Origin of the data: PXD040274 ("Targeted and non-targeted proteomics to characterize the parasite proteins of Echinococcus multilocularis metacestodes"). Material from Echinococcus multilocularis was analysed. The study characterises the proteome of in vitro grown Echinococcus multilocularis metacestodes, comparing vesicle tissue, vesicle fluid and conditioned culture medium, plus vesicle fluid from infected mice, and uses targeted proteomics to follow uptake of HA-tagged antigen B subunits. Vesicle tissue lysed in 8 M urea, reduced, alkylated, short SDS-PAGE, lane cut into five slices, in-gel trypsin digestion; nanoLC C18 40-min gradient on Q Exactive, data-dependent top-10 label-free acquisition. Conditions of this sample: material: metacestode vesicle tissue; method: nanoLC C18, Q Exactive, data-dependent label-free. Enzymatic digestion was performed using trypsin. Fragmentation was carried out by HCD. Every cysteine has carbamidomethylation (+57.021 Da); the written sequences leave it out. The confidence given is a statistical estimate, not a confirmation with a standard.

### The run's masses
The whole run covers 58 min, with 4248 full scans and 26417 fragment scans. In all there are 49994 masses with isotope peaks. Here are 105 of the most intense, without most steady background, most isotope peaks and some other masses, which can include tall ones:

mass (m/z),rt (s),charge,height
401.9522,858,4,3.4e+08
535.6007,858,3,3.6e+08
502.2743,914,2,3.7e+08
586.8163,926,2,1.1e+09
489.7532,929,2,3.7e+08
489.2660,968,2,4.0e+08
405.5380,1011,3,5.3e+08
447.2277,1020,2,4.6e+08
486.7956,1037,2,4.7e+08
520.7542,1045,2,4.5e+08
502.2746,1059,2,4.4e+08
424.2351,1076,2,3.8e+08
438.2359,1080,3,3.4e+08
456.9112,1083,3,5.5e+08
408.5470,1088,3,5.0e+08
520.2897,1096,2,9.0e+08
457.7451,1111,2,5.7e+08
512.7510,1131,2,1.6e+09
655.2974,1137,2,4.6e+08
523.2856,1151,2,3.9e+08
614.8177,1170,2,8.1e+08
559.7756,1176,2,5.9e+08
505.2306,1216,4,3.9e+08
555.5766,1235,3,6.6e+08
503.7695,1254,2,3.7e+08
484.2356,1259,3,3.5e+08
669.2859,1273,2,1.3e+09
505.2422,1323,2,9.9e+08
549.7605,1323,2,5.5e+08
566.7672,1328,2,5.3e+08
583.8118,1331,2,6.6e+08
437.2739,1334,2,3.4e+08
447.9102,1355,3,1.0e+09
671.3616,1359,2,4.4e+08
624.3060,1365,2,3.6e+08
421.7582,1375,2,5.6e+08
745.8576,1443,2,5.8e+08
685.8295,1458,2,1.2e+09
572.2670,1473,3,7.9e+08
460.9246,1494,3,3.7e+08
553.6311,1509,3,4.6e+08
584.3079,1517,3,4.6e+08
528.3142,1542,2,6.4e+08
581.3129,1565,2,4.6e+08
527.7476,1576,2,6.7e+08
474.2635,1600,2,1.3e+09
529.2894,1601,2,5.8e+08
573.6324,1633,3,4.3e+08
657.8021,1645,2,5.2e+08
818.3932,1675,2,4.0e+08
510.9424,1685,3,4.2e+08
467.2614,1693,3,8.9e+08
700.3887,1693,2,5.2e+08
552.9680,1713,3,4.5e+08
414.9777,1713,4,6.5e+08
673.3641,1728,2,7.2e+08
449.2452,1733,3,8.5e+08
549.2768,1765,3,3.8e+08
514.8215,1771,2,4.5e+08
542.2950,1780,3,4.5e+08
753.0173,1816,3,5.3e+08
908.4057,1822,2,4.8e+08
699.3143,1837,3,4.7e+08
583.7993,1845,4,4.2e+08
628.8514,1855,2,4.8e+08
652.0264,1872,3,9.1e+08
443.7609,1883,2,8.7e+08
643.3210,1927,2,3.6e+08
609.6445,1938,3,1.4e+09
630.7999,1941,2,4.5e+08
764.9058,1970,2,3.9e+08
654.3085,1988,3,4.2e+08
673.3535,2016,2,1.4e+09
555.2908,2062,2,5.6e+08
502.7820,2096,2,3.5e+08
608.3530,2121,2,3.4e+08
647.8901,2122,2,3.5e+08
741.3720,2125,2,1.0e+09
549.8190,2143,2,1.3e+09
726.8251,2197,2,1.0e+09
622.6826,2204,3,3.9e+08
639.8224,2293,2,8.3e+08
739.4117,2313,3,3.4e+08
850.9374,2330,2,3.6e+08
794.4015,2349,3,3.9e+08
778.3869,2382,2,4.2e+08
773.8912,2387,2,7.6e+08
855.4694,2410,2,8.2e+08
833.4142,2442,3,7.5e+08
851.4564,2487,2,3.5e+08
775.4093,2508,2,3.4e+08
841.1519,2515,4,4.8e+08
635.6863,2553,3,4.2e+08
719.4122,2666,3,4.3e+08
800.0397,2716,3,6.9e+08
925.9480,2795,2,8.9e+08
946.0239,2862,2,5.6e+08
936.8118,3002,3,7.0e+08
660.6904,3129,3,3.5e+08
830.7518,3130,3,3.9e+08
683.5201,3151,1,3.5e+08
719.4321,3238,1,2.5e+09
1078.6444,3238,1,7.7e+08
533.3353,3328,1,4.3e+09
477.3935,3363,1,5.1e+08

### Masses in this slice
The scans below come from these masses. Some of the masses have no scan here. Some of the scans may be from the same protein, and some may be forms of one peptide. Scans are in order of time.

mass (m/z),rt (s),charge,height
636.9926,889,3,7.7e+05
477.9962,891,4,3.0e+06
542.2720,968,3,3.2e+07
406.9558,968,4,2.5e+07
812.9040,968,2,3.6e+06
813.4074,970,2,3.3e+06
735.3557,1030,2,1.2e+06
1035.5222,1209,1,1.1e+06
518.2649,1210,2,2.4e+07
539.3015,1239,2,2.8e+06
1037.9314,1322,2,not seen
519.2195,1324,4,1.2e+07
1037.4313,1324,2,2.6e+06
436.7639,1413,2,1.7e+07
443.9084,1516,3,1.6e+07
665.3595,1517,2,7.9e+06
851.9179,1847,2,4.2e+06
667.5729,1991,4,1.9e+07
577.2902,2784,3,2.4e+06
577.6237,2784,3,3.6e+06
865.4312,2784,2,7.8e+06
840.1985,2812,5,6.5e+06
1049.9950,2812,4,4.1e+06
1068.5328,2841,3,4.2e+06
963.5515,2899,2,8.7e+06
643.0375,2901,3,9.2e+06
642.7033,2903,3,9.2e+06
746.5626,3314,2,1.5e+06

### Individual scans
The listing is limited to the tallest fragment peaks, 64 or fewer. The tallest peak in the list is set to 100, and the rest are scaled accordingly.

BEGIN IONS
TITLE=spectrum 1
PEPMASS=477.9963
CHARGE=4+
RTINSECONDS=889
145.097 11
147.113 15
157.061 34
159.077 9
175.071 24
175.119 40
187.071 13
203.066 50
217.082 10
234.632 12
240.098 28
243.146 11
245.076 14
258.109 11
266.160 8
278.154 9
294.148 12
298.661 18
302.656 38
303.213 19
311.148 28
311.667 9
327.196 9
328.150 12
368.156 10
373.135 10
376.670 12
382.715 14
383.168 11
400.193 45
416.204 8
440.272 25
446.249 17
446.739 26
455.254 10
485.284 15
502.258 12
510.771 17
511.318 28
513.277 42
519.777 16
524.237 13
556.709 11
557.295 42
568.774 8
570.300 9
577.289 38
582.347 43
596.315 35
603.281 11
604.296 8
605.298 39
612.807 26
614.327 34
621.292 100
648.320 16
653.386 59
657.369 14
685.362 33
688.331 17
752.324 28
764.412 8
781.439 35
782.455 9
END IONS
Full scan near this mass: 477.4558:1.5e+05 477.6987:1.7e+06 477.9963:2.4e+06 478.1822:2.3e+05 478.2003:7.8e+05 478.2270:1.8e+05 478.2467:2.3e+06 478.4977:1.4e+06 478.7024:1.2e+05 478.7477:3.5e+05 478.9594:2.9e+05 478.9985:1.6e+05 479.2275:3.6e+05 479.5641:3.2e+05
Proposed peptide: QRDITAADEQQAAAHKR (0.99)
Protein: Sorting nexin 6 (EmuJ_000380100, A0A068Y2L7)
What each peak is:
- 159.077: AD-CO internal
- 175.119: y1
- 187.071: AD internal
- 217.082: DE-CO internal
- 240.098: EQ-H2O internal
- 245.076: DE internal
- 258.109: EQ internal
- 266.160: HK internal
- 298.661: b5-H2O++
- 303.213: y2
- 327.196: y6++
- 373.135: DEQ internal
- 382.715: y7-NH3++
- 383.168: b3-NH3
- 400.193: b3
- 440.272: y3
- 446.739: y8-NH3++
- 455.254: y8++
- 485.284: a4
- 510.771: y9-H2O++
- 513.277: b4
- 519.777: y9++
- 568.774: y10-NH3++
- 577.289: y10++
- 582.347: y5
- 596.315: b5-H2O
- 604.296: y11-NH3++
- 612.807: y11++
- 614.327: b5
- 648.320: y12++
- 653.386: y6
- 657.369: a6
- 685.362: b6
- 764.412: y7-NH3
- 781.439: y7

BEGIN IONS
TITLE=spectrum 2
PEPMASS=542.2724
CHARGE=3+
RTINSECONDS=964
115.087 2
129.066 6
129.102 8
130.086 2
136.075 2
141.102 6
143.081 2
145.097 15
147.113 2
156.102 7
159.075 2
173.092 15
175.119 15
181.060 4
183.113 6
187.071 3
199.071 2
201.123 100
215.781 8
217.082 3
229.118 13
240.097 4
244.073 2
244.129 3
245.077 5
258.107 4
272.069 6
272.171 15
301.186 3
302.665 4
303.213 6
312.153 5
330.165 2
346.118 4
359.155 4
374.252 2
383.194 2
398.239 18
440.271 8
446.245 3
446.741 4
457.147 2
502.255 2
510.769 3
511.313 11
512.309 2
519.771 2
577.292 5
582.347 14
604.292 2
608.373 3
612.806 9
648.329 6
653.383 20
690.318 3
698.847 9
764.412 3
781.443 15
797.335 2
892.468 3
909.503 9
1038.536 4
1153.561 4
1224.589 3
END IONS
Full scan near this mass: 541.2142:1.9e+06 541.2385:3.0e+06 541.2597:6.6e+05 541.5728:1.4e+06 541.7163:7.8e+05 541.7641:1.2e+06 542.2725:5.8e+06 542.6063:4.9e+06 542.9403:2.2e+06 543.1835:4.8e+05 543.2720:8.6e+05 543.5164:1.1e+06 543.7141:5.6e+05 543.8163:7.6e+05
Against scan 1, the neutral mass is about 284.16 Da lighter. Recurring here: scan 1's y3, y5, y6, y7, y9++, y10++, y11++ and y12++. Moved by the same mass: scan 1's b4 to 229.118 (b2 here), b5 to 330.165 (b3 here).
Proposed peptide: DITAADEQQAAAHKR (0.99)
Protein: Sorting nexin 6 (EmuJ_000380100, A0A068Y2L7)
What each peak is:
- 115.087: AA-CO internal
- 143.081: AA internal
- 145.097: TA-CO internal
- 159.075: AD-CO internal
- 173.092: TA internal
- 175.119: y1
- 187.071: AD internal
- 201.123: a2
- 217.082: DE-CO internal
- 229.118: b2
- 240.097: EQ-H2O internal
- 244.129: TAA internal
- 245.077: DE internal
- 258.107: EQ internal
- 303.213: y2
- 312.153: b3-H2O
- 330.165: b3
- 359.155: TAAD internal
- 383.194: b4-H2O
- 440.271: y3
- 446.741: y8-NH3++
- 510.769: y9-H2O++
- 511.313: y4
- 519.771: y9++
- 577.292: y10++
- 582.347: y5
- 604.292: y11-NH3++
- 612.806: y11++
- 648.329: y12++
- 653.383: y6
- 698.847: y13++
- 764.412: y7-NH3
- 781.443: y7
- 892.468: y8-NH3
- 909.503: y8
- 1038.536: y9
- 1153.561: y10

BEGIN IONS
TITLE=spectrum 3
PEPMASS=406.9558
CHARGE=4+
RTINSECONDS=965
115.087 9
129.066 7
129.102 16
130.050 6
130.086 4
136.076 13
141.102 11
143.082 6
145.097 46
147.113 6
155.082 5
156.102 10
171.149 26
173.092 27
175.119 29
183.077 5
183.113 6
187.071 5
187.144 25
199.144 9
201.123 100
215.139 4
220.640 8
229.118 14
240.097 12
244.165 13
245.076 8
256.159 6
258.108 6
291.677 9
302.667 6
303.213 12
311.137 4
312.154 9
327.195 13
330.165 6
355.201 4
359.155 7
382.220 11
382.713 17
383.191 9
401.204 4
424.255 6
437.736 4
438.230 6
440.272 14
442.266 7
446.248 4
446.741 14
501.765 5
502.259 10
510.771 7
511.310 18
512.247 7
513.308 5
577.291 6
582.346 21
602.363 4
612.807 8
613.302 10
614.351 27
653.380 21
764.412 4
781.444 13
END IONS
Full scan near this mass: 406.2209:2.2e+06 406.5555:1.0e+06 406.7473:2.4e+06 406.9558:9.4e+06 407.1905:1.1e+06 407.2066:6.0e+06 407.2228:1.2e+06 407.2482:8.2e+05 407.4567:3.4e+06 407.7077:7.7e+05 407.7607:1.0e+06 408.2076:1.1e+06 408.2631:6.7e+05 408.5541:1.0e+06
Same neutral mass as scan 2, at another charge and at about the same time. The peaks in common include scan 2's y2, y3, y4, y5, y6, y7, y10++ and y11++.
Proposed peptide: DITAADEQQAAAHKR (0.99)
Protein: Sorting nexin 6 (EmuJ_000380100, A0A068Y2L7)
What each peak is:
- 115.087: AA-CO internal
- 143.082: AA internal
- 145.097: TA-CO internal
- 155.082: TA-H2O internal
- 173.092: TA internal
- 175.119: y1
- 187.071: AD internal
- 187.144: IT-CO internal
- 201.123: a2
- 215.139: IT internal
- 220.640: y3++
- 229.118: b2
- 240.097: EQ-H2O internal
- 245.076: DE internal
- 256.159: y4++
- 258.108: EQ internal
- 291.677: y5++
- 303.213: y2
- 312.154: b3-H2O
- 327.195: y6++
- 330.165: b3
- 359.155: TAAD internal
- 382.713: y7-NH3++
- 383.191: b4-H2O
- 401.204: b4
- 440.272: y3
- 446.741: y8-NH3++
- 510.771: y9-H2O++
- 511.310: y4
- 577.291: y10++
- 582.346: y5
- 612.807: y11++
- 653.380: y6
- 764.412: y7-NH3
- 781.444: y7

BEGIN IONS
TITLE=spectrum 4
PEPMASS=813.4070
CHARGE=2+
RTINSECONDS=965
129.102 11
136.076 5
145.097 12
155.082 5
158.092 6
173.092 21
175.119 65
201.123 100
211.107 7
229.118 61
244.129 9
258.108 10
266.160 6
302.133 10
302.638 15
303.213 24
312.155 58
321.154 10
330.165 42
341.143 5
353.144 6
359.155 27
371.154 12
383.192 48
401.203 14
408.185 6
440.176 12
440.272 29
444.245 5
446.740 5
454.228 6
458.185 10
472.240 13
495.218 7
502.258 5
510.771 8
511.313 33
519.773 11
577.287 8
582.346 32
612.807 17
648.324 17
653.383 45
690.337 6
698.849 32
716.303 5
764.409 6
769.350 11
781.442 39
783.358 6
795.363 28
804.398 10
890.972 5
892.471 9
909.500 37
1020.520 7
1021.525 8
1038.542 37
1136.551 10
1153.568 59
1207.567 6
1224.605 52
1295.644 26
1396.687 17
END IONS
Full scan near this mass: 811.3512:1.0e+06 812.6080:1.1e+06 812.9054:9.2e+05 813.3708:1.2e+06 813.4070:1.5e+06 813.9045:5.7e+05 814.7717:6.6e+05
Proposed peptide: DITAADEQQAAAHKR selected as M+1 (0.99)
Protein: Sorting nexin 6 (EmuJ_000380100, A0A068Y2L7)
What each peak is:
- 145.097: TA-CO internal
- 155.082: TA-H2O internal
- 158.092: y1-NH3
- 173.092: TA internal
- 175.119: y1
- 201.123: a2
- 211.107: b2-H2O
- 229.118: b2
- 244.129: TAA internal
- 258.108: EQ internal
- 266.160: HK internal
- 303.213: y2
- 312.155: b3-H2O
- 330.165: b3
- 359.155: TAAD internal
- 383.192: b4-H2O
- 401.203: b4
- 440.272: y3
- 444.245: a5
- 446.740: y8-NH3++
- 454.228: b5-H2O
- 472.240: b5
- 510.771: y9-H2O++
- 511.313: y4
- 519.773: y9++
- 577.287: y10++
- 582.346: y5
- 612.807: y11++
- 648.324: y12++
- 653.383: y6
- 690.337: y13-NH3++
- 698.849: y13++
- 716.303: b7
- 764.409: y7-NH3
- 781.442: y7
- 804.398: prec-NH3++
- 892.471: y8-NH3
- 909.500: y8
- 1021.525: y9-NH3
- 1038.542: y9
- 1136.551: y10-NH3
- 1153.568: y10
- 1224.605: y11
- 1295.644: y12
- 1396.687: y13

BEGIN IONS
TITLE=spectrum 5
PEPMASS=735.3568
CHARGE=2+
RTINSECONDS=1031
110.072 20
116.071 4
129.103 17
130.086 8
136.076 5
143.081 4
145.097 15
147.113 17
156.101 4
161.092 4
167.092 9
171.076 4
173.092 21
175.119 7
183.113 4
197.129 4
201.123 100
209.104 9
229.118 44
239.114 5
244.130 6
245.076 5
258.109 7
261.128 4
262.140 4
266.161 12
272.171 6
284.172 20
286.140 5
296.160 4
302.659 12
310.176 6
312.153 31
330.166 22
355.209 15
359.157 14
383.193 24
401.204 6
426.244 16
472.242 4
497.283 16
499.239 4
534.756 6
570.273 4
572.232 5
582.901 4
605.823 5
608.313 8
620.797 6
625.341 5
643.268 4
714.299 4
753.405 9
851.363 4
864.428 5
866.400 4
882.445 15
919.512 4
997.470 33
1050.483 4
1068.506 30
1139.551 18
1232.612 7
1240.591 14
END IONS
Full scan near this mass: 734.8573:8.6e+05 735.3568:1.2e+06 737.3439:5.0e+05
Proposed peptide: DITAADEQQAAAHK selected as M+1 (0.99)
Protein: Sorting nexin 6 (EmuJ_000380100, A0A068Y2L7)
What each peak is:
- 110.072: immonium H
- 129.103: y1-H2O
- 130.086: y1-NH3
- 143.081: AA internal
- 145.097: TA-CO internal
- 147.113: y1
- 173.092: TA internal
- 201.123: a2
- 209.104: AH internal
- 229.118: b2
- 244.130: TAA internal
- 245.076: DE internal
- 258.109: EQ internal
- 266.161: y2-H2O
- 284.172: y2
- 312.153: b3-H2O
- 330.166: b3
- 355.209: y3
- 359.157: TAAD internal
- 383.193: b4-H2O
- 401.204: b4
- 426.244: y4
- 472.242: b5
- 497.283: y5
- 499.239: y9++
- 534.756: y10++
- 570.273: y11++
- 608.313: y6-NH3
- 620.797: y12++
- 625.341: y6
- 753.405: y7
- 864.428: y8-H2O
- 882.445: y8
- 997.470: y9
- 1068.506: y10
- 1139.551: y11
- 1240.591: y12

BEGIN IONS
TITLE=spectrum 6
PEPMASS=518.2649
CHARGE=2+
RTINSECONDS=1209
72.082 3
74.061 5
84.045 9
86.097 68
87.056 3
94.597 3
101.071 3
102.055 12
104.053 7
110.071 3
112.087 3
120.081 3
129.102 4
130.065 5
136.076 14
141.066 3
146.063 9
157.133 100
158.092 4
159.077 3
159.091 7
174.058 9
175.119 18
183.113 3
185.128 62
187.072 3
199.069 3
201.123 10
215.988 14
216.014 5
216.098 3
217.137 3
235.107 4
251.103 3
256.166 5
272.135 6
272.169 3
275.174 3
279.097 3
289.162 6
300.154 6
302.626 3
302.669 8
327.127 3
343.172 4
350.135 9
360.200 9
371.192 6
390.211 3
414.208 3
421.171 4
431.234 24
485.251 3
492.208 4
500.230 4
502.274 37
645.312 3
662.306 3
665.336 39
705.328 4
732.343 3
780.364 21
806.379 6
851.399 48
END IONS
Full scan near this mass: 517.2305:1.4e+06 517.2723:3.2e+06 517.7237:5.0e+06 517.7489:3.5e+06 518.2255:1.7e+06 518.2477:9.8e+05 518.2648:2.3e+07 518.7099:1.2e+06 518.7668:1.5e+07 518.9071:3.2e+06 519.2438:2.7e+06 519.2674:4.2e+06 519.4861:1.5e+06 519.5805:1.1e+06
Proposed peptide: ALADYAAANR (0.99)
Protein: Sorting nexin 6 (EmuJ_000380100, A0A068Y2L7)
What each peak is:
- 86.097: immonium L/I
- 87.056: immonium N
- 112.087: immonium R-NH3
- 136.076: immonium Y
- 157.133: a2
- 158.092: y1-NH3
- 159.077: AD-CO internal
- 175.119: y1
- 185.128: b2
- 187.072: AD internal
- 235.107: YA internal
- 251.103: DY-CO internal
- 256.166: b3
- 272.135: y2-NH3
- 279.097: DY internal
- 289.162: y2
- 300.154: LAD internal
- 343.172: y3-NH3
- 350.135: ADY internal
- 360.200: y3
- 371.192: b4
- 414.208: y4-NH3
- 421.171: ADYA internal
- 431.234: y4
- 485.251: y5-NH3
- 502.274: y5
- 665.336: y6
- 780.364: y7
- 851.399: y8

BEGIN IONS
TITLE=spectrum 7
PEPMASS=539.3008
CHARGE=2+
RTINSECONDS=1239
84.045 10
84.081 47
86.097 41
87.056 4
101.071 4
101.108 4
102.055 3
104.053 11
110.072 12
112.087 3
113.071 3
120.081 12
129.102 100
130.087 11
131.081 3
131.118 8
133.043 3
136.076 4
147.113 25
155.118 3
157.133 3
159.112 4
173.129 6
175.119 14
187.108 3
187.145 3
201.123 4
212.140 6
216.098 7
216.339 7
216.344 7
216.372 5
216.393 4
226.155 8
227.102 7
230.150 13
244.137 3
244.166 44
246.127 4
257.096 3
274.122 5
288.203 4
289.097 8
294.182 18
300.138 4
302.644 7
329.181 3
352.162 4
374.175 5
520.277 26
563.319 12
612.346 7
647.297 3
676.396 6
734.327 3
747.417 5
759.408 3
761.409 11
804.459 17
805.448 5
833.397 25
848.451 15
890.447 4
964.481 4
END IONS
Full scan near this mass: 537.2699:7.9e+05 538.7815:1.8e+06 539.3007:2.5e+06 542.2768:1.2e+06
Proposed peptide: TKTNLPEFK (0.99)
Protein: Sorting nexin 6 (EmuJ_000380100, A0A068Y2L7)
What each peak is:
- 84.045: immonium E-H2O
- 84.081: immonium K-NH3
- 86.097: immonium L/I
- 87.056: immonium N
- 101.108: immonium K
- 102.055: immonium E
- 120.081: immonium F
- 129.102: y1-H2O
- 130.087: y1-NH3
- 147.113: y1
- 212.140: b2-H2O
- 230.150: b2
- 294.182: y2
- 329.181: TNL internal
- 374.175: PEF internal
- 520.277: y4
- 848.451: y7

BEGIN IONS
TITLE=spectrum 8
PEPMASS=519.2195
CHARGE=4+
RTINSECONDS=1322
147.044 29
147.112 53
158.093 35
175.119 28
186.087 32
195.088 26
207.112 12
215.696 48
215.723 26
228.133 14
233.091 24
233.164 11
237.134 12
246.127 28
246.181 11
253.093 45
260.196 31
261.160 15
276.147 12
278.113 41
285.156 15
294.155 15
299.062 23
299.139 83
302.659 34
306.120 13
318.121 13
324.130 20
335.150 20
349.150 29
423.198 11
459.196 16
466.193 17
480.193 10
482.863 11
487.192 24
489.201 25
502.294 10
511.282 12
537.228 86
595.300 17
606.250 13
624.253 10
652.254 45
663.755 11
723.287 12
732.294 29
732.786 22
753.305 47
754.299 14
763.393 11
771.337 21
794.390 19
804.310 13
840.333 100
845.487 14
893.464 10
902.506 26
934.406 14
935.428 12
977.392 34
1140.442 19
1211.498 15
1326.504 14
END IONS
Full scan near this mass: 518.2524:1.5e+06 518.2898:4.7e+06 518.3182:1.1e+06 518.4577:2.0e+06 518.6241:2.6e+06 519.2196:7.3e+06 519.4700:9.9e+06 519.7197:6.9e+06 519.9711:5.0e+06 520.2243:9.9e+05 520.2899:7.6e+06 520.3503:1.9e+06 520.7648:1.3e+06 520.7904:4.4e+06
Proposed peptide: YYNAVHDAYHSTDAMCR (0.99)
Protein: Sorting nexin 6 (EmuJ_000380100, A0A068Y2L7)
What each peak is:
- 158.093: y1-NH3
- 175.119: y1
- 186.087: NA internal
- 237.134: VH internal
- 253.093: HD internal
- 278.113: YN internal
- 285.156: NAV internal
- 299.139: a2
- 318.121: y2-NH3
- 324.130: HDA internal
- 335.150: y2
- 349.150: YNA internal
- 423.198: AVHD internal
- 459.196: b8-NH3++
- 466.193: y3
- 480.193: y8-H2O++
- 487.192: HDAY internal
- 489.201: y8++
- 537.228: y4
- 606.250: y10++
- 652.254: y5
- 723.287: y12-H2O++
- 732.294: y12++
- 753.305: y6
- 840.333: y7
- 934.406: b8
- 977.392: y8
- 1211.498: y10

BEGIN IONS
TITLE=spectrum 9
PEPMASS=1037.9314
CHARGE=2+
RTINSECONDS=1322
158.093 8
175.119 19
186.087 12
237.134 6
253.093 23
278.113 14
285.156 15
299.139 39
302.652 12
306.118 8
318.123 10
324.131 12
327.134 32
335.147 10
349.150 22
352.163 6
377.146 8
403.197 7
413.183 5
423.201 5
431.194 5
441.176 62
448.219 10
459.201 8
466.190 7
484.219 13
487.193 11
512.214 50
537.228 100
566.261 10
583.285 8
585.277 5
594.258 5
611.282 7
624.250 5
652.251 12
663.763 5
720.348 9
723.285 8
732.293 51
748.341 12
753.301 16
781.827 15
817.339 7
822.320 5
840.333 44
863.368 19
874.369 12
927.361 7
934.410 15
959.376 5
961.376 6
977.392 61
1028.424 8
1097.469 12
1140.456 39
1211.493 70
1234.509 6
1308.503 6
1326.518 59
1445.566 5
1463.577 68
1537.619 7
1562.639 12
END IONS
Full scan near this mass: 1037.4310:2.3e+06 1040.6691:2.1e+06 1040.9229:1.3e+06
Proposed peptide: YYNAVHDAYHSTDAMCR selected as M+1 (0.99)
Protein: Sorting nexin 6 (EmuJ_000380100, A0A068Y2L7)
What each peak is:
- 158.093: y1-NH3
- 175.119: y1
- 186.087: NA internal
- 237.134: VH internal
- 253.093: HD internal
- 278.113: YN internal
- 285.156: NAV internal
- 299.139: a2
- 318.123: y2-NH3
- 324.131: HDA internal
- 327.134: b2
- 335.147: y2
- 349.150: YNA internal
- 352.163: VHD internal
- 413.183: a3
- 423.201: AVHD internal
- 441.176: b3
- 448.219: YNAV internal
- 459.201: AYHS internal
- 466.190: y3
- 484.219: a4
- 487.193: HDAY internal
- 512.214: b4
- 537.228: y4
- 583.285: a5
- 594.258: b5-NH3
- 611.282: b5
- 652.251: y5
- 663.763: y11++
- 720.348: a6
- 723.285: y12-H2O++
- 732.293: y12++
- 748.341: b6
- 753.301: y6
- 781.827: y13++
- 817.339: y14++
- 822.320: y7-H2O
- 840.333: y7
- 863.368: b7
- 874.369: y15++
- 934.410: b8
- 959.376: y8-H2O
- 977.392: y8
- 1028.424: prec-H2O++
- 1097.469: b9
- 1140.456: y9
- 1211.493: y10
- 1308.503: y11-H2O
- 1326.518: y11
- 1445.566: y12-H2O
- 1463.577: y12
- 1537.619: b13
- 1562.639: y13

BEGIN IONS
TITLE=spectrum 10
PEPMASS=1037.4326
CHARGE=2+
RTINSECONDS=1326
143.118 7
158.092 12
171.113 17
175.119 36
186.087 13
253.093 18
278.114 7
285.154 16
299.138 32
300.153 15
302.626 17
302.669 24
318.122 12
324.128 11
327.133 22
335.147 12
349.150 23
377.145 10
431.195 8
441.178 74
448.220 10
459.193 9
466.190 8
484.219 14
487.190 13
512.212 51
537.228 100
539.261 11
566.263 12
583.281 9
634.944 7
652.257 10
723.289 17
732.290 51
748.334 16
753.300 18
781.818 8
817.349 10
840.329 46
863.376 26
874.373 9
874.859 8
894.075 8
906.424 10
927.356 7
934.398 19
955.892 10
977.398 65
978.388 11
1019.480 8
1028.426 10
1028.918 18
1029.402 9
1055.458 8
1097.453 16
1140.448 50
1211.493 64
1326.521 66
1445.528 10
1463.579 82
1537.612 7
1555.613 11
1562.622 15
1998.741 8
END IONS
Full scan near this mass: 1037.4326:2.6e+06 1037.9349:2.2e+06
Same neutral mass as scan 8, at another charge and at about the same time. The peaks in common include scan 8's y3, y4, y5, y6, y7, y8, y10 and y12++.
Proposed peptide: YYNAVHDAYHSTDAMCR (0.99)
Protein: Sorting nexin 6 (EmuJ_000380100, A0A068Y2L7)
What each peak is:
- 143.118: AV-CO internal
- 158.092: y1-NH3
- 171.113: AV internal
- 175.119: y1
- 186.087: NA internal
- 253.093: HD internal
- 278.114: YN internal
- 285.154: NAV internal
- 299.138: a2
- 318.122: y2-NH3
- 324.128: HDA internal
- 327.133: b2
- 335.147: y2
- 349.150: YNA internal
- 441.178: b3
- 448.220: YNAV internal
- 459.193: b8-NH3++
- 466.190: y3
- 484.219: a4
- 487.190: HDAY internal
- 512.212: b4
- 537.228: y4
- 652.257: y5
- 723.289: y12-H2O++
- 732.290: y12++
- 748.334: b6
- 753.300: y6
- 781.818: y13++
- 817.349: y14++
- 840.329: y7
- 863.376: b7
- 874.373: y15++
- 934.398: b8
- 955.892: y16++
- 977.398: y8
- 1028.426: prec-H2O++
- 1028.918: prec-NH3++
- 1097.453: b9
- 1140.448: y9
- 1211.493: y10
- 1326.521: y11
- 1463.579: y12
- 1537.612: b13
- 1562.622: y13

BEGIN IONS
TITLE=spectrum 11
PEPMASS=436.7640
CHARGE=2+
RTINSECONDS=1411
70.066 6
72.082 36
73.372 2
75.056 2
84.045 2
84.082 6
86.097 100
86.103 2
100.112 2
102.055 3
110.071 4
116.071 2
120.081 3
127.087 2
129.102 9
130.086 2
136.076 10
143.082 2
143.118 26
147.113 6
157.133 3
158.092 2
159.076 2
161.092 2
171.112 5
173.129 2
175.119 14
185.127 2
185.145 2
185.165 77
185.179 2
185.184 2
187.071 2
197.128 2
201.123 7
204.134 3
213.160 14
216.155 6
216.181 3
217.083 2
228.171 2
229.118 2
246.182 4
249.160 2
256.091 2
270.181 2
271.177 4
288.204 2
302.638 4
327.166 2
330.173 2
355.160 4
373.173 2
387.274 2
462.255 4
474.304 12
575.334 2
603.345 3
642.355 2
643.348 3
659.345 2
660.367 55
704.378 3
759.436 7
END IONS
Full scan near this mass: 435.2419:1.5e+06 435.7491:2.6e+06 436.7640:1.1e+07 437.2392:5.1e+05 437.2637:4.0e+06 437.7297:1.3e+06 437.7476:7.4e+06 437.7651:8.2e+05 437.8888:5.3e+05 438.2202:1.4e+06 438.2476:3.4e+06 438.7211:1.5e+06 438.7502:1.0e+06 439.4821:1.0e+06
Proposed peptide: LVGESVLR (0.99)
Protein: Sorting nexin 6 (EmuJ_000380100, A0A068Y2L7)
What each peak is:
- 72.082: immonium V
- 84.045: immonium E-H2O
- 86.097: immonium L/I
- 102.055: immonium E
- 158.092: y1-NH3
- 159.076: GE-CO internal
- 175.119: y1
- 185.165: a2
- 187.071: GE internal
- 213.160: b2
- 217.083: ES internal
- 270.181: b3
- 271.177: y2-NH3
- 288.204: y2
- 373.173: VGES internal
- 387.274: y3
- 474.304: y4
- 603.345: y5
- 642.355: y6-H2O
- 643.348: y6-NH3
- 660.367: y6
- 759.436: y7

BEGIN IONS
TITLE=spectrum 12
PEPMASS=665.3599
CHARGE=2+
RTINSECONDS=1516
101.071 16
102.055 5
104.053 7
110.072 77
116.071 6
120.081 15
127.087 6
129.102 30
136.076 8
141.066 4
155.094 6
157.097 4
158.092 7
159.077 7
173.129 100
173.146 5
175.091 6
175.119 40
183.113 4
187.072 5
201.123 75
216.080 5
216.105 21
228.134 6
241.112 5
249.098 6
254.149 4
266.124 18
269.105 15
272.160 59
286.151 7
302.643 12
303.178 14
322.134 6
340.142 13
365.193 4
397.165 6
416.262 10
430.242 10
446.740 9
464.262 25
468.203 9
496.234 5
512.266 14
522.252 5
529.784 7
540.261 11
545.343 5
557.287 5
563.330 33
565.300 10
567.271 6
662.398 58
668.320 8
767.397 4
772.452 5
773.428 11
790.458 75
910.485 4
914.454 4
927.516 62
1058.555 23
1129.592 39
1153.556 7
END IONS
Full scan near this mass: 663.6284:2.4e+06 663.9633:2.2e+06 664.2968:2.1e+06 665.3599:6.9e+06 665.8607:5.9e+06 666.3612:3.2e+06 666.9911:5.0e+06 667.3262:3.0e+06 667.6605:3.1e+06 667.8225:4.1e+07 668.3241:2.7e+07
Proposed peptide: TVAMHQVFLQR (0.99)
Protein: Sorting nexin 6 (EmuJ_000380100, A0A068Y2L7)
What each peak is:
- 101.071: immonium Q
- 104.053: immonium M
- 110.072: immonium H
- 120.081: immonium F
- 158.092: y1-NH3
- 173.129: a2
- 175.119: y1
- 183.113: b2-H2O
- 201.123: b2
- 228.134: QV internal
- 241.112: MH-CO internal
- 254.149: b3-H2O
- 266.124: HQ internal
- 269.105: MH internal
- 272.160: b3
- 286.151: y2-NH3
- 303.178: y2
- 340.142: AMH internal
- 365.193: HQV internal
- 397.165: MHQ internal
- 416.262: y3
- 464.262: y7++
- 468.203: AMHQ internal
- 496.234: MHQV internal
- 512.266: a5
- 522.252: b5-H2O
- 529.784: y8++
- 540.261: b5
- 563.330: y4
- 565.300: y9++
- 662.398: y5
- 668.320: b6
- 773.428: y6-NH3
- 790.458: y6
- 910.485: y7-NH3
- 914.454: b8
- 927.516: y7
- 1058.555: y8
- 1129.592: y9

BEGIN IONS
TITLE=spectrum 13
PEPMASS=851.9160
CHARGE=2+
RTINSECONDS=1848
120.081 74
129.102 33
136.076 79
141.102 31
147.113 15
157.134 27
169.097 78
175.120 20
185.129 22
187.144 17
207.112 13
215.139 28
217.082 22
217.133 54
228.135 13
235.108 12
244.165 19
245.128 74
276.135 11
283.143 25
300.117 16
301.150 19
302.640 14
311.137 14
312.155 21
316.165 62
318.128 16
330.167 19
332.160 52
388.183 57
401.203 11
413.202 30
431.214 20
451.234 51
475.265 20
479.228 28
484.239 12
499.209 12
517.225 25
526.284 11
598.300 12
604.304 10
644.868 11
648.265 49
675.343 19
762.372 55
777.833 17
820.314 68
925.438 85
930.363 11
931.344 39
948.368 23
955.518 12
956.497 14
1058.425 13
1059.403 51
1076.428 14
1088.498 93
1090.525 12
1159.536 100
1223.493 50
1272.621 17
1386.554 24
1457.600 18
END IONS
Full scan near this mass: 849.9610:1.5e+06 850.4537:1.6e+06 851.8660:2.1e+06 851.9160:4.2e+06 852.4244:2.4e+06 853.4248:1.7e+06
Proposed peptide: LTDTLAYYSAESAAAR (0.99)
Protein: Sorting nexin 6 (EmuJ_000380100, A0A068Y2L7)
What each peak is:
- 136.076: immonium Y
- 175.120: y1
- 187.144: a2
- 215.139: b2
- 300.117: TDT-H2O internal
- 301.150: SAAA internal
- 312.155: b3-H2O
- 318.128: TDT internal
- 330.167: b3
- 401.203: DTLA internal
- 413.202: b4-H2O
- 431.214: b4
- 475.265: y5
- 526.284: b5-H2O
- 604.304: y6
- 675.343: y7
- 762.372: y8
- 925.438: y9
- 1088.498: y10
- 1159.536: y11
- 1272.621: y12

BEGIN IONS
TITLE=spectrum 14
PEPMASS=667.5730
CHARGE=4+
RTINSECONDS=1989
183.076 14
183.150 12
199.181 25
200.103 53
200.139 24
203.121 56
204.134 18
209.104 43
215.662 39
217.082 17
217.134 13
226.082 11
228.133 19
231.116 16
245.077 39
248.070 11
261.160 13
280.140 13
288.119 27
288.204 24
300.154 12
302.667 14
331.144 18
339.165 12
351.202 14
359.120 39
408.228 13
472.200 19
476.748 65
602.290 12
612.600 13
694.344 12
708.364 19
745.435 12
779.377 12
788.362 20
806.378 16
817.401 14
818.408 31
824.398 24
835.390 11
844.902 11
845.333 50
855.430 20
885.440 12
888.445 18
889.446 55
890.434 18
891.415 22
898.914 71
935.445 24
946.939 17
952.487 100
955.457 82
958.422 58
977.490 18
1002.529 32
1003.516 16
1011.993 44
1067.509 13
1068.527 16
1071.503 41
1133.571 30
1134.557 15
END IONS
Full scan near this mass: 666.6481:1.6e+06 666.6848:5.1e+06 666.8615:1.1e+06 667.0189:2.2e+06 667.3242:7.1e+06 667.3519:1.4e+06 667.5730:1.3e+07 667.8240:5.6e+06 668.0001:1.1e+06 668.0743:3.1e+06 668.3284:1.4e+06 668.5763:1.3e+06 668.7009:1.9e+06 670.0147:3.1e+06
Proposed peptide: TADENLLLSNQREDDPFFREEK selected as M+1 (0.90)
Protein: Sorting nexin 6 (EmuJ_000380100, A0A068Y2L7)
What each peak is:
- 288.119: b3
- 359.120: DEN internal
- 472.200: DENL internal
- 476.748: y7++
- 708.364: y5
- 806.378: PFFREE internal
- 855.430: y6
- 898.914: y14++
- 935.445: y7-NH3
- 946.939: y15-NH3++
- 952.487: y7
- 955.457: y15++
- 1011.993: y16++
- 1067.509: y8
- 1068.527: y17++

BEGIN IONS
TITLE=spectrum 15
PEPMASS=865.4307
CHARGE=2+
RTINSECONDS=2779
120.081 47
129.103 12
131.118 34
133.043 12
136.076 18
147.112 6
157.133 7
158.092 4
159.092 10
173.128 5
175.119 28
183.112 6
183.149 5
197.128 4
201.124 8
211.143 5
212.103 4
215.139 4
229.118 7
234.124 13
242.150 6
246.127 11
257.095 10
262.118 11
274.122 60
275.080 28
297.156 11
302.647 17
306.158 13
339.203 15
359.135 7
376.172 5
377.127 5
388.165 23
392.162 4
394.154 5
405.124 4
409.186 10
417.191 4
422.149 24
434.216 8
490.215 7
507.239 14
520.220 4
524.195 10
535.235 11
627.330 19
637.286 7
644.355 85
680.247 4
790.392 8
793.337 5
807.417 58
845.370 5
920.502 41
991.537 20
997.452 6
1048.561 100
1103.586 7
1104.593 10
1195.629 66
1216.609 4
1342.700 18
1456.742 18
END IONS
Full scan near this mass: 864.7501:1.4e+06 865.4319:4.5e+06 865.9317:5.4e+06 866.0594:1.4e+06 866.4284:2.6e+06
Proposed peptide: LCNFFGALYPLQMR (0.99)
Protein: Sorting nexin 6 (EmuJ_000380100, A0A068Y2L7)
What each peak is:
- 120.081: immonium F
- 133.043: immonium C(cam)
- 136.076: immonium Y
- 158.092: y1-NH3
- 175.119: y1
- 183.149: PL-CO internal
- 211.143: PL internal
- 234.124: NF-CO internal
- 242.150: LQ internal
- 246.127: a2
- 262.118: NF internal
- 274.122: b2
- 275.080: CN internal
- 306.158: y2
- 339.203: PLQ internal
- 388.165: b3
- 409.186: NFF internal
- 417.191: y3-NH3
- 422.149: CNF internal
- 434.216: y3
- 507.239: a4
- 535.235: b4
- 627.330: y5-NH3
- 644.355: y5
- 790.392: y6-NH3
- 793.337: b7-NH3
- 807.417: y6
- 920.502: y7
- 991.537: y8
- 1048.561: y9
- 1195.629: y10
- 1342.700: y11
- 1456.742: y12

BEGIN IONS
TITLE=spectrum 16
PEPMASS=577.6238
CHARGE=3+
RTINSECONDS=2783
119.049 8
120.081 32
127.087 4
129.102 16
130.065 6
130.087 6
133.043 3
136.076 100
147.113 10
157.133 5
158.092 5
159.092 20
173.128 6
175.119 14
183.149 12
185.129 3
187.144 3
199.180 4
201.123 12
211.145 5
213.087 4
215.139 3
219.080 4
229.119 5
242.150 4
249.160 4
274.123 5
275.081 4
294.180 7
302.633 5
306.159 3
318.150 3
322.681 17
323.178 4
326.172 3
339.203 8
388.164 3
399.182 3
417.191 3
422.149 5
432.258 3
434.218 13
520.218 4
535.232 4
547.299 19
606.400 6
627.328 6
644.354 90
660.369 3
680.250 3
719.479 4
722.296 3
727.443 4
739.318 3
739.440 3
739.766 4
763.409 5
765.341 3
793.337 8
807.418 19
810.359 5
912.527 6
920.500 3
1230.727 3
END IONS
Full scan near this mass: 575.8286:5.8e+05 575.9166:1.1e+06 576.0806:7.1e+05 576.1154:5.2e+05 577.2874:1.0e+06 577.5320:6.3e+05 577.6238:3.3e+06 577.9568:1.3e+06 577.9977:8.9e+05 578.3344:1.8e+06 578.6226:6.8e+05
Proposed peptide: LCNFFGALYPLQMR selected as M+1 (0.99)
Protein: Sorting nexin 6 (EmuJ_000380100, A0A068Y2L7)
What each peak is:
- 120.081: immonium F
- 133.043: immonium C(cam)
- 136.076: immonium Y
- 157.133: AL-CO internal
- 158.092: y1-NH3
- 175.119: y1
- 183.149: PL-CO internal
- 185.129: AL internal
- 211.145: PL internal
- 242.150: LQ internal
- 274.123: b2
- 275.081: CN internal
- 306.159: y2
- 322.681: y5++
- 339.203: PLQ internal
- 388.164: b3
- 417.191: y3-NH3
- 422.149: CNF internal
- 434.218: y3
- 535.232: b4
- 547.299: y4
- 627.328: y5-NH3
- 644.354: y5
- 722.296: b6-NH3
- 739.318: b6
- 793.337: b7-NH3
- 807.418: y6
- 810.359: b7
- 920.500: y7

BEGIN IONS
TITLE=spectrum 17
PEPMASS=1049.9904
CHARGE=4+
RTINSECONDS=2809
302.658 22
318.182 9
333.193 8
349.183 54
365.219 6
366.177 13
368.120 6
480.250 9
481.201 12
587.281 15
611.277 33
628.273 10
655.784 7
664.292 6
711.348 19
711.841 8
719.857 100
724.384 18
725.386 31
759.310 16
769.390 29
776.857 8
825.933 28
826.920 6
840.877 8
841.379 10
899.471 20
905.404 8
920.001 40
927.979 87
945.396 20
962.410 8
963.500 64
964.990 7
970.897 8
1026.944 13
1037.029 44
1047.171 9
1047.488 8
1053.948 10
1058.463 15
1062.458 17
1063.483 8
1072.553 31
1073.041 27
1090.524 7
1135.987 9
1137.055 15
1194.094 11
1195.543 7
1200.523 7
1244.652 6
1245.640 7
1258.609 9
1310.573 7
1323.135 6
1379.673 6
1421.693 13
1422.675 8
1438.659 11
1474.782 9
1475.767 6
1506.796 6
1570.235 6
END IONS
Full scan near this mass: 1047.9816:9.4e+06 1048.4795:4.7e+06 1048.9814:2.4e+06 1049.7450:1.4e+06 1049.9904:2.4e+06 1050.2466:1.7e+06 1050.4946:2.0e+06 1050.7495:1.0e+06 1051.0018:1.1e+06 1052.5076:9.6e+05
Proposed peptide: IHDDFMWLHDQLEENEAFAGFIVPPAPPRPDFDSSR selected as M+1 (0.90)
Protein: Sorting nexin 6 (EmuJ_000380100, A0A068Y2L7)
What each peak is:
- 318.182: GFI internal
- 349.183: y3
- 365.219: VPPA internal
- 366.177: b3
- 368.120: HDD internal
- 481.201: b4
- 587.281: y10++
- 611.277: y5
- 628.273: b5
- 655.784: b10++
- 711.348: y13-NH3++
- 719.857: y13++
- 759.310: b6
- 769.390: y14++
- 825.933: y15++
- 840.877: b13++
- 841.379: b13++ isotope
- 899.471: y16++
- 905.404: b14++
- 927.979: y17++
- 945.396: b7
- 962.410: b15++
- 963.500: y18++
- 1026.944: b16++
- 1037.029: y19++
- 1053.948: b17-NH3++
- 1058.463: b8
- 1062.458: b17++
- 1072.553: y20++
- 1135.987: b18++
- 1137.055: y21++
- 1194.094: y22++
- 1195.543: b9
- 1258.609: y23++
- 1310.573: b10
- 1323.135: y24++
- 1379.673: y25++
- 1421.693: y13-NH3

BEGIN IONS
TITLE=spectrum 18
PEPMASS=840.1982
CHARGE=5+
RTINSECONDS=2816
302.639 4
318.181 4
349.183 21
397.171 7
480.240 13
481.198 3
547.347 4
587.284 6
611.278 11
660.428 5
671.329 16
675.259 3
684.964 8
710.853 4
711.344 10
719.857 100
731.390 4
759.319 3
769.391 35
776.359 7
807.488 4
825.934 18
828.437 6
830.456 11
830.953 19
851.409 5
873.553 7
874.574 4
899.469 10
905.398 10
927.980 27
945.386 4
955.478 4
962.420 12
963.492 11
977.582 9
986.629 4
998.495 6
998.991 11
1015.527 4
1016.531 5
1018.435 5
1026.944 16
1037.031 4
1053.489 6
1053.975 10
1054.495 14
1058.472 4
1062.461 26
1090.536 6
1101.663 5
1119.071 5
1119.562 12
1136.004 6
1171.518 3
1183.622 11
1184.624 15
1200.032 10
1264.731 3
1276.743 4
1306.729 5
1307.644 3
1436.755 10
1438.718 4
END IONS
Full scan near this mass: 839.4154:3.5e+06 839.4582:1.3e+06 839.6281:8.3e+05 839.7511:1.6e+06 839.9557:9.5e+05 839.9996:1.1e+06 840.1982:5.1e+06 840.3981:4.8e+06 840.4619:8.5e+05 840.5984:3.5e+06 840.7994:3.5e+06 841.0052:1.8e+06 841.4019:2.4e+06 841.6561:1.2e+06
Proposed peptide: IHDDFMWLHDQLEENEAFAGFIVPPAPPRPDFDSSR selected as M+1 (0.99)
Protein: Sorting nexin 6 (EmuJ_000380100, A0A068Y2L7)
What each peak is:
- 318.181: GFI internal
- 349.183: y3
- 480.240: y13+++
- 481.198: b4
- 587.284: y10++
- 611.278: y5
- 671.329: y12++
- 684.964: b16+++
- 710.853: y13-H2O++
- 711.344: y13-NH3++
- 719.857: y13++
- 759.319: b6
- 769.391: y14++
- 776.359: b12++
- 825.934: y15++
- 899.469: y16++
- 905.398: b14++
- 927.980: y17++
- 945.386: b7
- 962.420: b15++
- 963.492: y18++
- 1018.435: b16-NH3++
- 1026.944: b16++
- 1037.031: y19++
- 1058.472: b8
- 1062.461: b17++
- 1136.004: b18++
- 1171.518: b19++
- 1200.032: b20++
- 1438.718: y13

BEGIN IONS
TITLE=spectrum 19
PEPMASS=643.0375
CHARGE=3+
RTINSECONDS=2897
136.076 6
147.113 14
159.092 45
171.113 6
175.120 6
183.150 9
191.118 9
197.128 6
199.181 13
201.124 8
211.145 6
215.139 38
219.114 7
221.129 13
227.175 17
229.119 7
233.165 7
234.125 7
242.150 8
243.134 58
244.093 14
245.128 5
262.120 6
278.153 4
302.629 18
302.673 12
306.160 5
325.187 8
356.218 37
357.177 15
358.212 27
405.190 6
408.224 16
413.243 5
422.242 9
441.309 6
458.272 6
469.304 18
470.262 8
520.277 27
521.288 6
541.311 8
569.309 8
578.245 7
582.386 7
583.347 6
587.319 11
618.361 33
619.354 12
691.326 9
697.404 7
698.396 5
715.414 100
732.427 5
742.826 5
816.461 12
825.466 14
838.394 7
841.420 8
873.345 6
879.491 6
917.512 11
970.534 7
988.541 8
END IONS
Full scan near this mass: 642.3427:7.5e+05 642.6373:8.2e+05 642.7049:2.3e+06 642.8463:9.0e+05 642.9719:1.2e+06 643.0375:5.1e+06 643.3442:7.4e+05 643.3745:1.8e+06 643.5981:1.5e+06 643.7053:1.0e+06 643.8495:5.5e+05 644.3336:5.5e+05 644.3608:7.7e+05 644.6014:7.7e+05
Proposed peptide: LELLLQDLATTPPINFK selected as M+1 (0.99)
Protein: Sorting nexin 6 (EmuJ_000380100, A0A068Y2L7)
What each peak is:
- 147.113: y1
- 183.150: PI-CO internal
- 199.181: LL-CO internal
- 201.124: DL-CO internal
- 211.145: PI internal
- 215.139: a2
- 227.175: LL internal
- 229.119: DL internal
- 234.125: NF-CO internal
- 242.150: LQ internal
- 243.134: b2
- 244.093: QD internal
- 262.120: NF internal
- 325.187: PIN internal
- 356.218: b3
- 357.177: LQD internal
- 358.212: y6++
- 408.224: y3
- 422.242: PPIN internal
- 441.309: a4
- 469.304: b4
- 470.262: LLQD internal
- 569.309: PPINF internal
- 582.386: b5
- 618.361: y5
- 698.396: y6-NH3
- 715.414: y6
- 816.461: y7
- 825.466: b7
- 917.512: y8
- 970.534: y9-H2O
- 988.541: y9

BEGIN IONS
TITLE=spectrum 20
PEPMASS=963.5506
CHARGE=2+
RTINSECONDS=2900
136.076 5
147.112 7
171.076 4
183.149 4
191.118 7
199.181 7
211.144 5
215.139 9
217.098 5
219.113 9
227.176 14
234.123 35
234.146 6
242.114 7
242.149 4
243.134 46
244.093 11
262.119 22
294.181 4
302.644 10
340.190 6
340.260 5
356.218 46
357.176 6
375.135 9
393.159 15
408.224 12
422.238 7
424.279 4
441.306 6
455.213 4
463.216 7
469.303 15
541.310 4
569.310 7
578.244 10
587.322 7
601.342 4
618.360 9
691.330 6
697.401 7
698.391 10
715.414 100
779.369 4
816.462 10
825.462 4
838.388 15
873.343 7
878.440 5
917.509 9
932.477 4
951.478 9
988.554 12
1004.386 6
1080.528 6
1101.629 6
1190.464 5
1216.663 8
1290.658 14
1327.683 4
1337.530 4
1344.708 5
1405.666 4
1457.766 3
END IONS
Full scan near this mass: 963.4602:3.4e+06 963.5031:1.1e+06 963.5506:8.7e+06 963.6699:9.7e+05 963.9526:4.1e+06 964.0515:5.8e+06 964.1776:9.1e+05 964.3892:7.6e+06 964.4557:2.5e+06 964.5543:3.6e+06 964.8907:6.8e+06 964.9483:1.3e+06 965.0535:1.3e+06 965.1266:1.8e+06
Proposed peptide: LELLLQDLATTPPINFK (0.99)
Protein: Sorting nexin 6 (EmuJ_000380100, A0A068Y2L7)
What each peak is:
- 147.112: y1
- 183.149: PI-CO internal
- 199.181: LL-CO internal
- 211.144: PI internal
- 215.139: a2
- 227.176: LL internal
- 234.123: NF-CO internal
- 242.149: LQ internal
- 243.134: b2
- 244.093: QD internal
- 262.119: NF internal
- 294.181: y2
- 340.260: LLL internal
- 356.218: b3
- 357.176: LQD internal
- 408.224: y3
- 422.238: PPIN internal
- 441.306: a4
- 469.303: b4
- 569.310: PPINF internal
- 618.360: y5
- 698.391: y6-NH3
- 715.414: y6
- 816.462: y7
- 917.509: y8
- 988.554: y9
- 1101.629: y10
- 1216.663: y11
- 1327.683: y12-NH3
- 1344.708: y12
Apparently also in the isolation window: FAADGEFWMSMDDFMK [z=2] - b2 219.113, y7 873.343, y8 1004.386, y9 1190.464, y10 1337.530

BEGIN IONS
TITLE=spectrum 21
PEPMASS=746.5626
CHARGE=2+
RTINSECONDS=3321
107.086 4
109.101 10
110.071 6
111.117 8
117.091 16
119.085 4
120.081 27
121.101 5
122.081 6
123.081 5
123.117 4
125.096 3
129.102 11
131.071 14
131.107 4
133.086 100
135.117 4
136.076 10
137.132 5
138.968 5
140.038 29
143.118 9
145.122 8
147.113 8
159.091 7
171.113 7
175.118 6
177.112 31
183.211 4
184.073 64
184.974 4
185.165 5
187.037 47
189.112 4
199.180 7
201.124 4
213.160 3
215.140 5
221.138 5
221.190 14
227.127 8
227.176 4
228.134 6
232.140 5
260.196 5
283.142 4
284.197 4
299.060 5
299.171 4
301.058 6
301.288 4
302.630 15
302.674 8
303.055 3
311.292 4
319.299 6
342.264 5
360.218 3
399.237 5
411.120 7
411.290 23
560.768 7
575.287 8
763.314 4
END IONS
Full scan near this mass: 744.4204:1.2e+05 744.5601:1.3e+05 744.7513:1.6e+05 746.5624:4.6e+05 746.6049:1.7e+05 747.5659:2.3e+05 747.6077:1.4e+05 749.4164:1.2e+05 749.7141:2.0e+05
Proposed peptide: unidentified

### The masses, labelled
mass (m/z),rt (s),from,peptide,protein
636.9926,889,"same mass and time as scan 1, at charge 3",QRDITAADEQQAAAHKR,Sorting nexin 6 (A0A068Y2L7)
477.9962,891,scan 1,QRDITAADEQQAAAHKR,Sorting nexin 6 (A0A068Y2L7)
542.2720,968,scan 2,DITAADEQQAAAHKR,Sorting nexin 6 (A0A068Y2L7)
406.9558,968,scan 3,DITAADEQQAAAHKR,Sorting nexin 6 (A0A068Y2L7)
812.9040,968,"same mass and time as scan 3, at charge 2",DITAADEQQAAAHKR,Sorting nexin 6 (A0A068Y2L7)
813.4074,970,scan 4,DITAADEQQAAAHKR selected as M+1,Sorting nexin 6 (A0A068Y2L7)
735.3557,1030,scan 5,DITAADEQQAAAHK selected as M+1,Sorting nexin 6 (A0A068Y2L7)
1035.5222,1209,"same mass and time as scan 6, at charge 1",ALADYAAANR,Sorting nexin 6 (A0A068Y2L7)
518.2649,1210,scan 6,ALADYAAANR,Sorting nexin 6 (A0A068Y2L7)
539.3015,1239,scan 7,TKTNLPEFK,Sorting nexin 6 (A0A068Y2L7)
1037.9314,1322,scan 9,YYNAVHDAYHSTDAMCR selected as M+1,Sorting nexin 6 (A0A068Y2L7)
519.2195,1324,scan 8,YYNAVHDAYHSTDAMCR,Sorting nexin 6 (A0A068Y2L7)
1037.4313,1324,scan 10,YYNAVHDAYHSTDAMCR,Sorting nexin 6 (A0A068Y2L7)
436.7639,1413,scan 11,LVGESVLR,Sorting nexin 6 (A0A068Y2L7)
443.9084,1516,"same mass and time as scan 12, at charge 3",TVAMHQVFLQR,Sorting nexin 6 (A0A068Y2L7)
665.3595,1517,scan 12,TVAMHQVFLQR,Sorting nexin 6 (A0A068Y2L7)
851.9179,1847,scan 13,LTDTLAYYSAESAAAR,Sorting nexin 6 (A0A068Y2L7)
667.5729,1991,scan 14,TADENLLLSNQREDDPFFREEK selected as M+1,Sorting nexin 6 (A0A068Y2L7)
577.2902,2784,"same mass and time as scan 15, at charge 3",LCNFFGALYPLQMR,Sorting nexin 6 (A0A068Y2L7)
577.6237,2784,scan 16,LCNFFGALYPLQMR selected as M+1,Sorting nexin 6 (A0A068Y2L7)
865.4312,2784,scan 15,LCNFFGALYPLQMR,Sorting nexin 6 (A0A068Y2L7)
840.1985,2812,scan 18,IHDDFMWLHDQLEENEAFAGFIVPPAPPRPDFDSSR selected as M+1,Sorting nexin 6 (A0A068Y2L7)
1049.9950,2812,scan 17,IHDDFMWLHDQLEENEAFAGFIVPPAPPRPDFDSSR selected as M+1,Sorting nexin 6 (A0A068Y2L7)
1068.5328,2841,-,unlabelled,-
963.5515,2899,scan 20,LELLLQDLATTPPINFK,Sorting nexin 6 (A0A068Y2L7)
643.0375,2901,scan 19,LELLLQDLATTPPINFK selected as M+1,Sorting nexin 6 (A0A068Y2L7)
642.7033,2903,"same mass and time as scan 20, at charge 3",LELLLQDLATTPPINFK,Sorting nexin 6 (A0A068Y2L7)
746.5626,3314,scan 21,unlabelled,-

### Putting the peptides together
- Scans 1, 2, 3, 4, 5, 6, 7, 8, 9, 10, 11, 12, 13, 14, 15, 16, 17, 18, 19 and 20: 13 peptides of Sorting nexin 6 (EmuJ_000380100, A0A068Y2L7). These scans cover residues 67-75, 84-119, 155-165, 209-230, 236-252, 256-280, 290-303, 312-327, 336-345 and 354-370 of its 465 residues.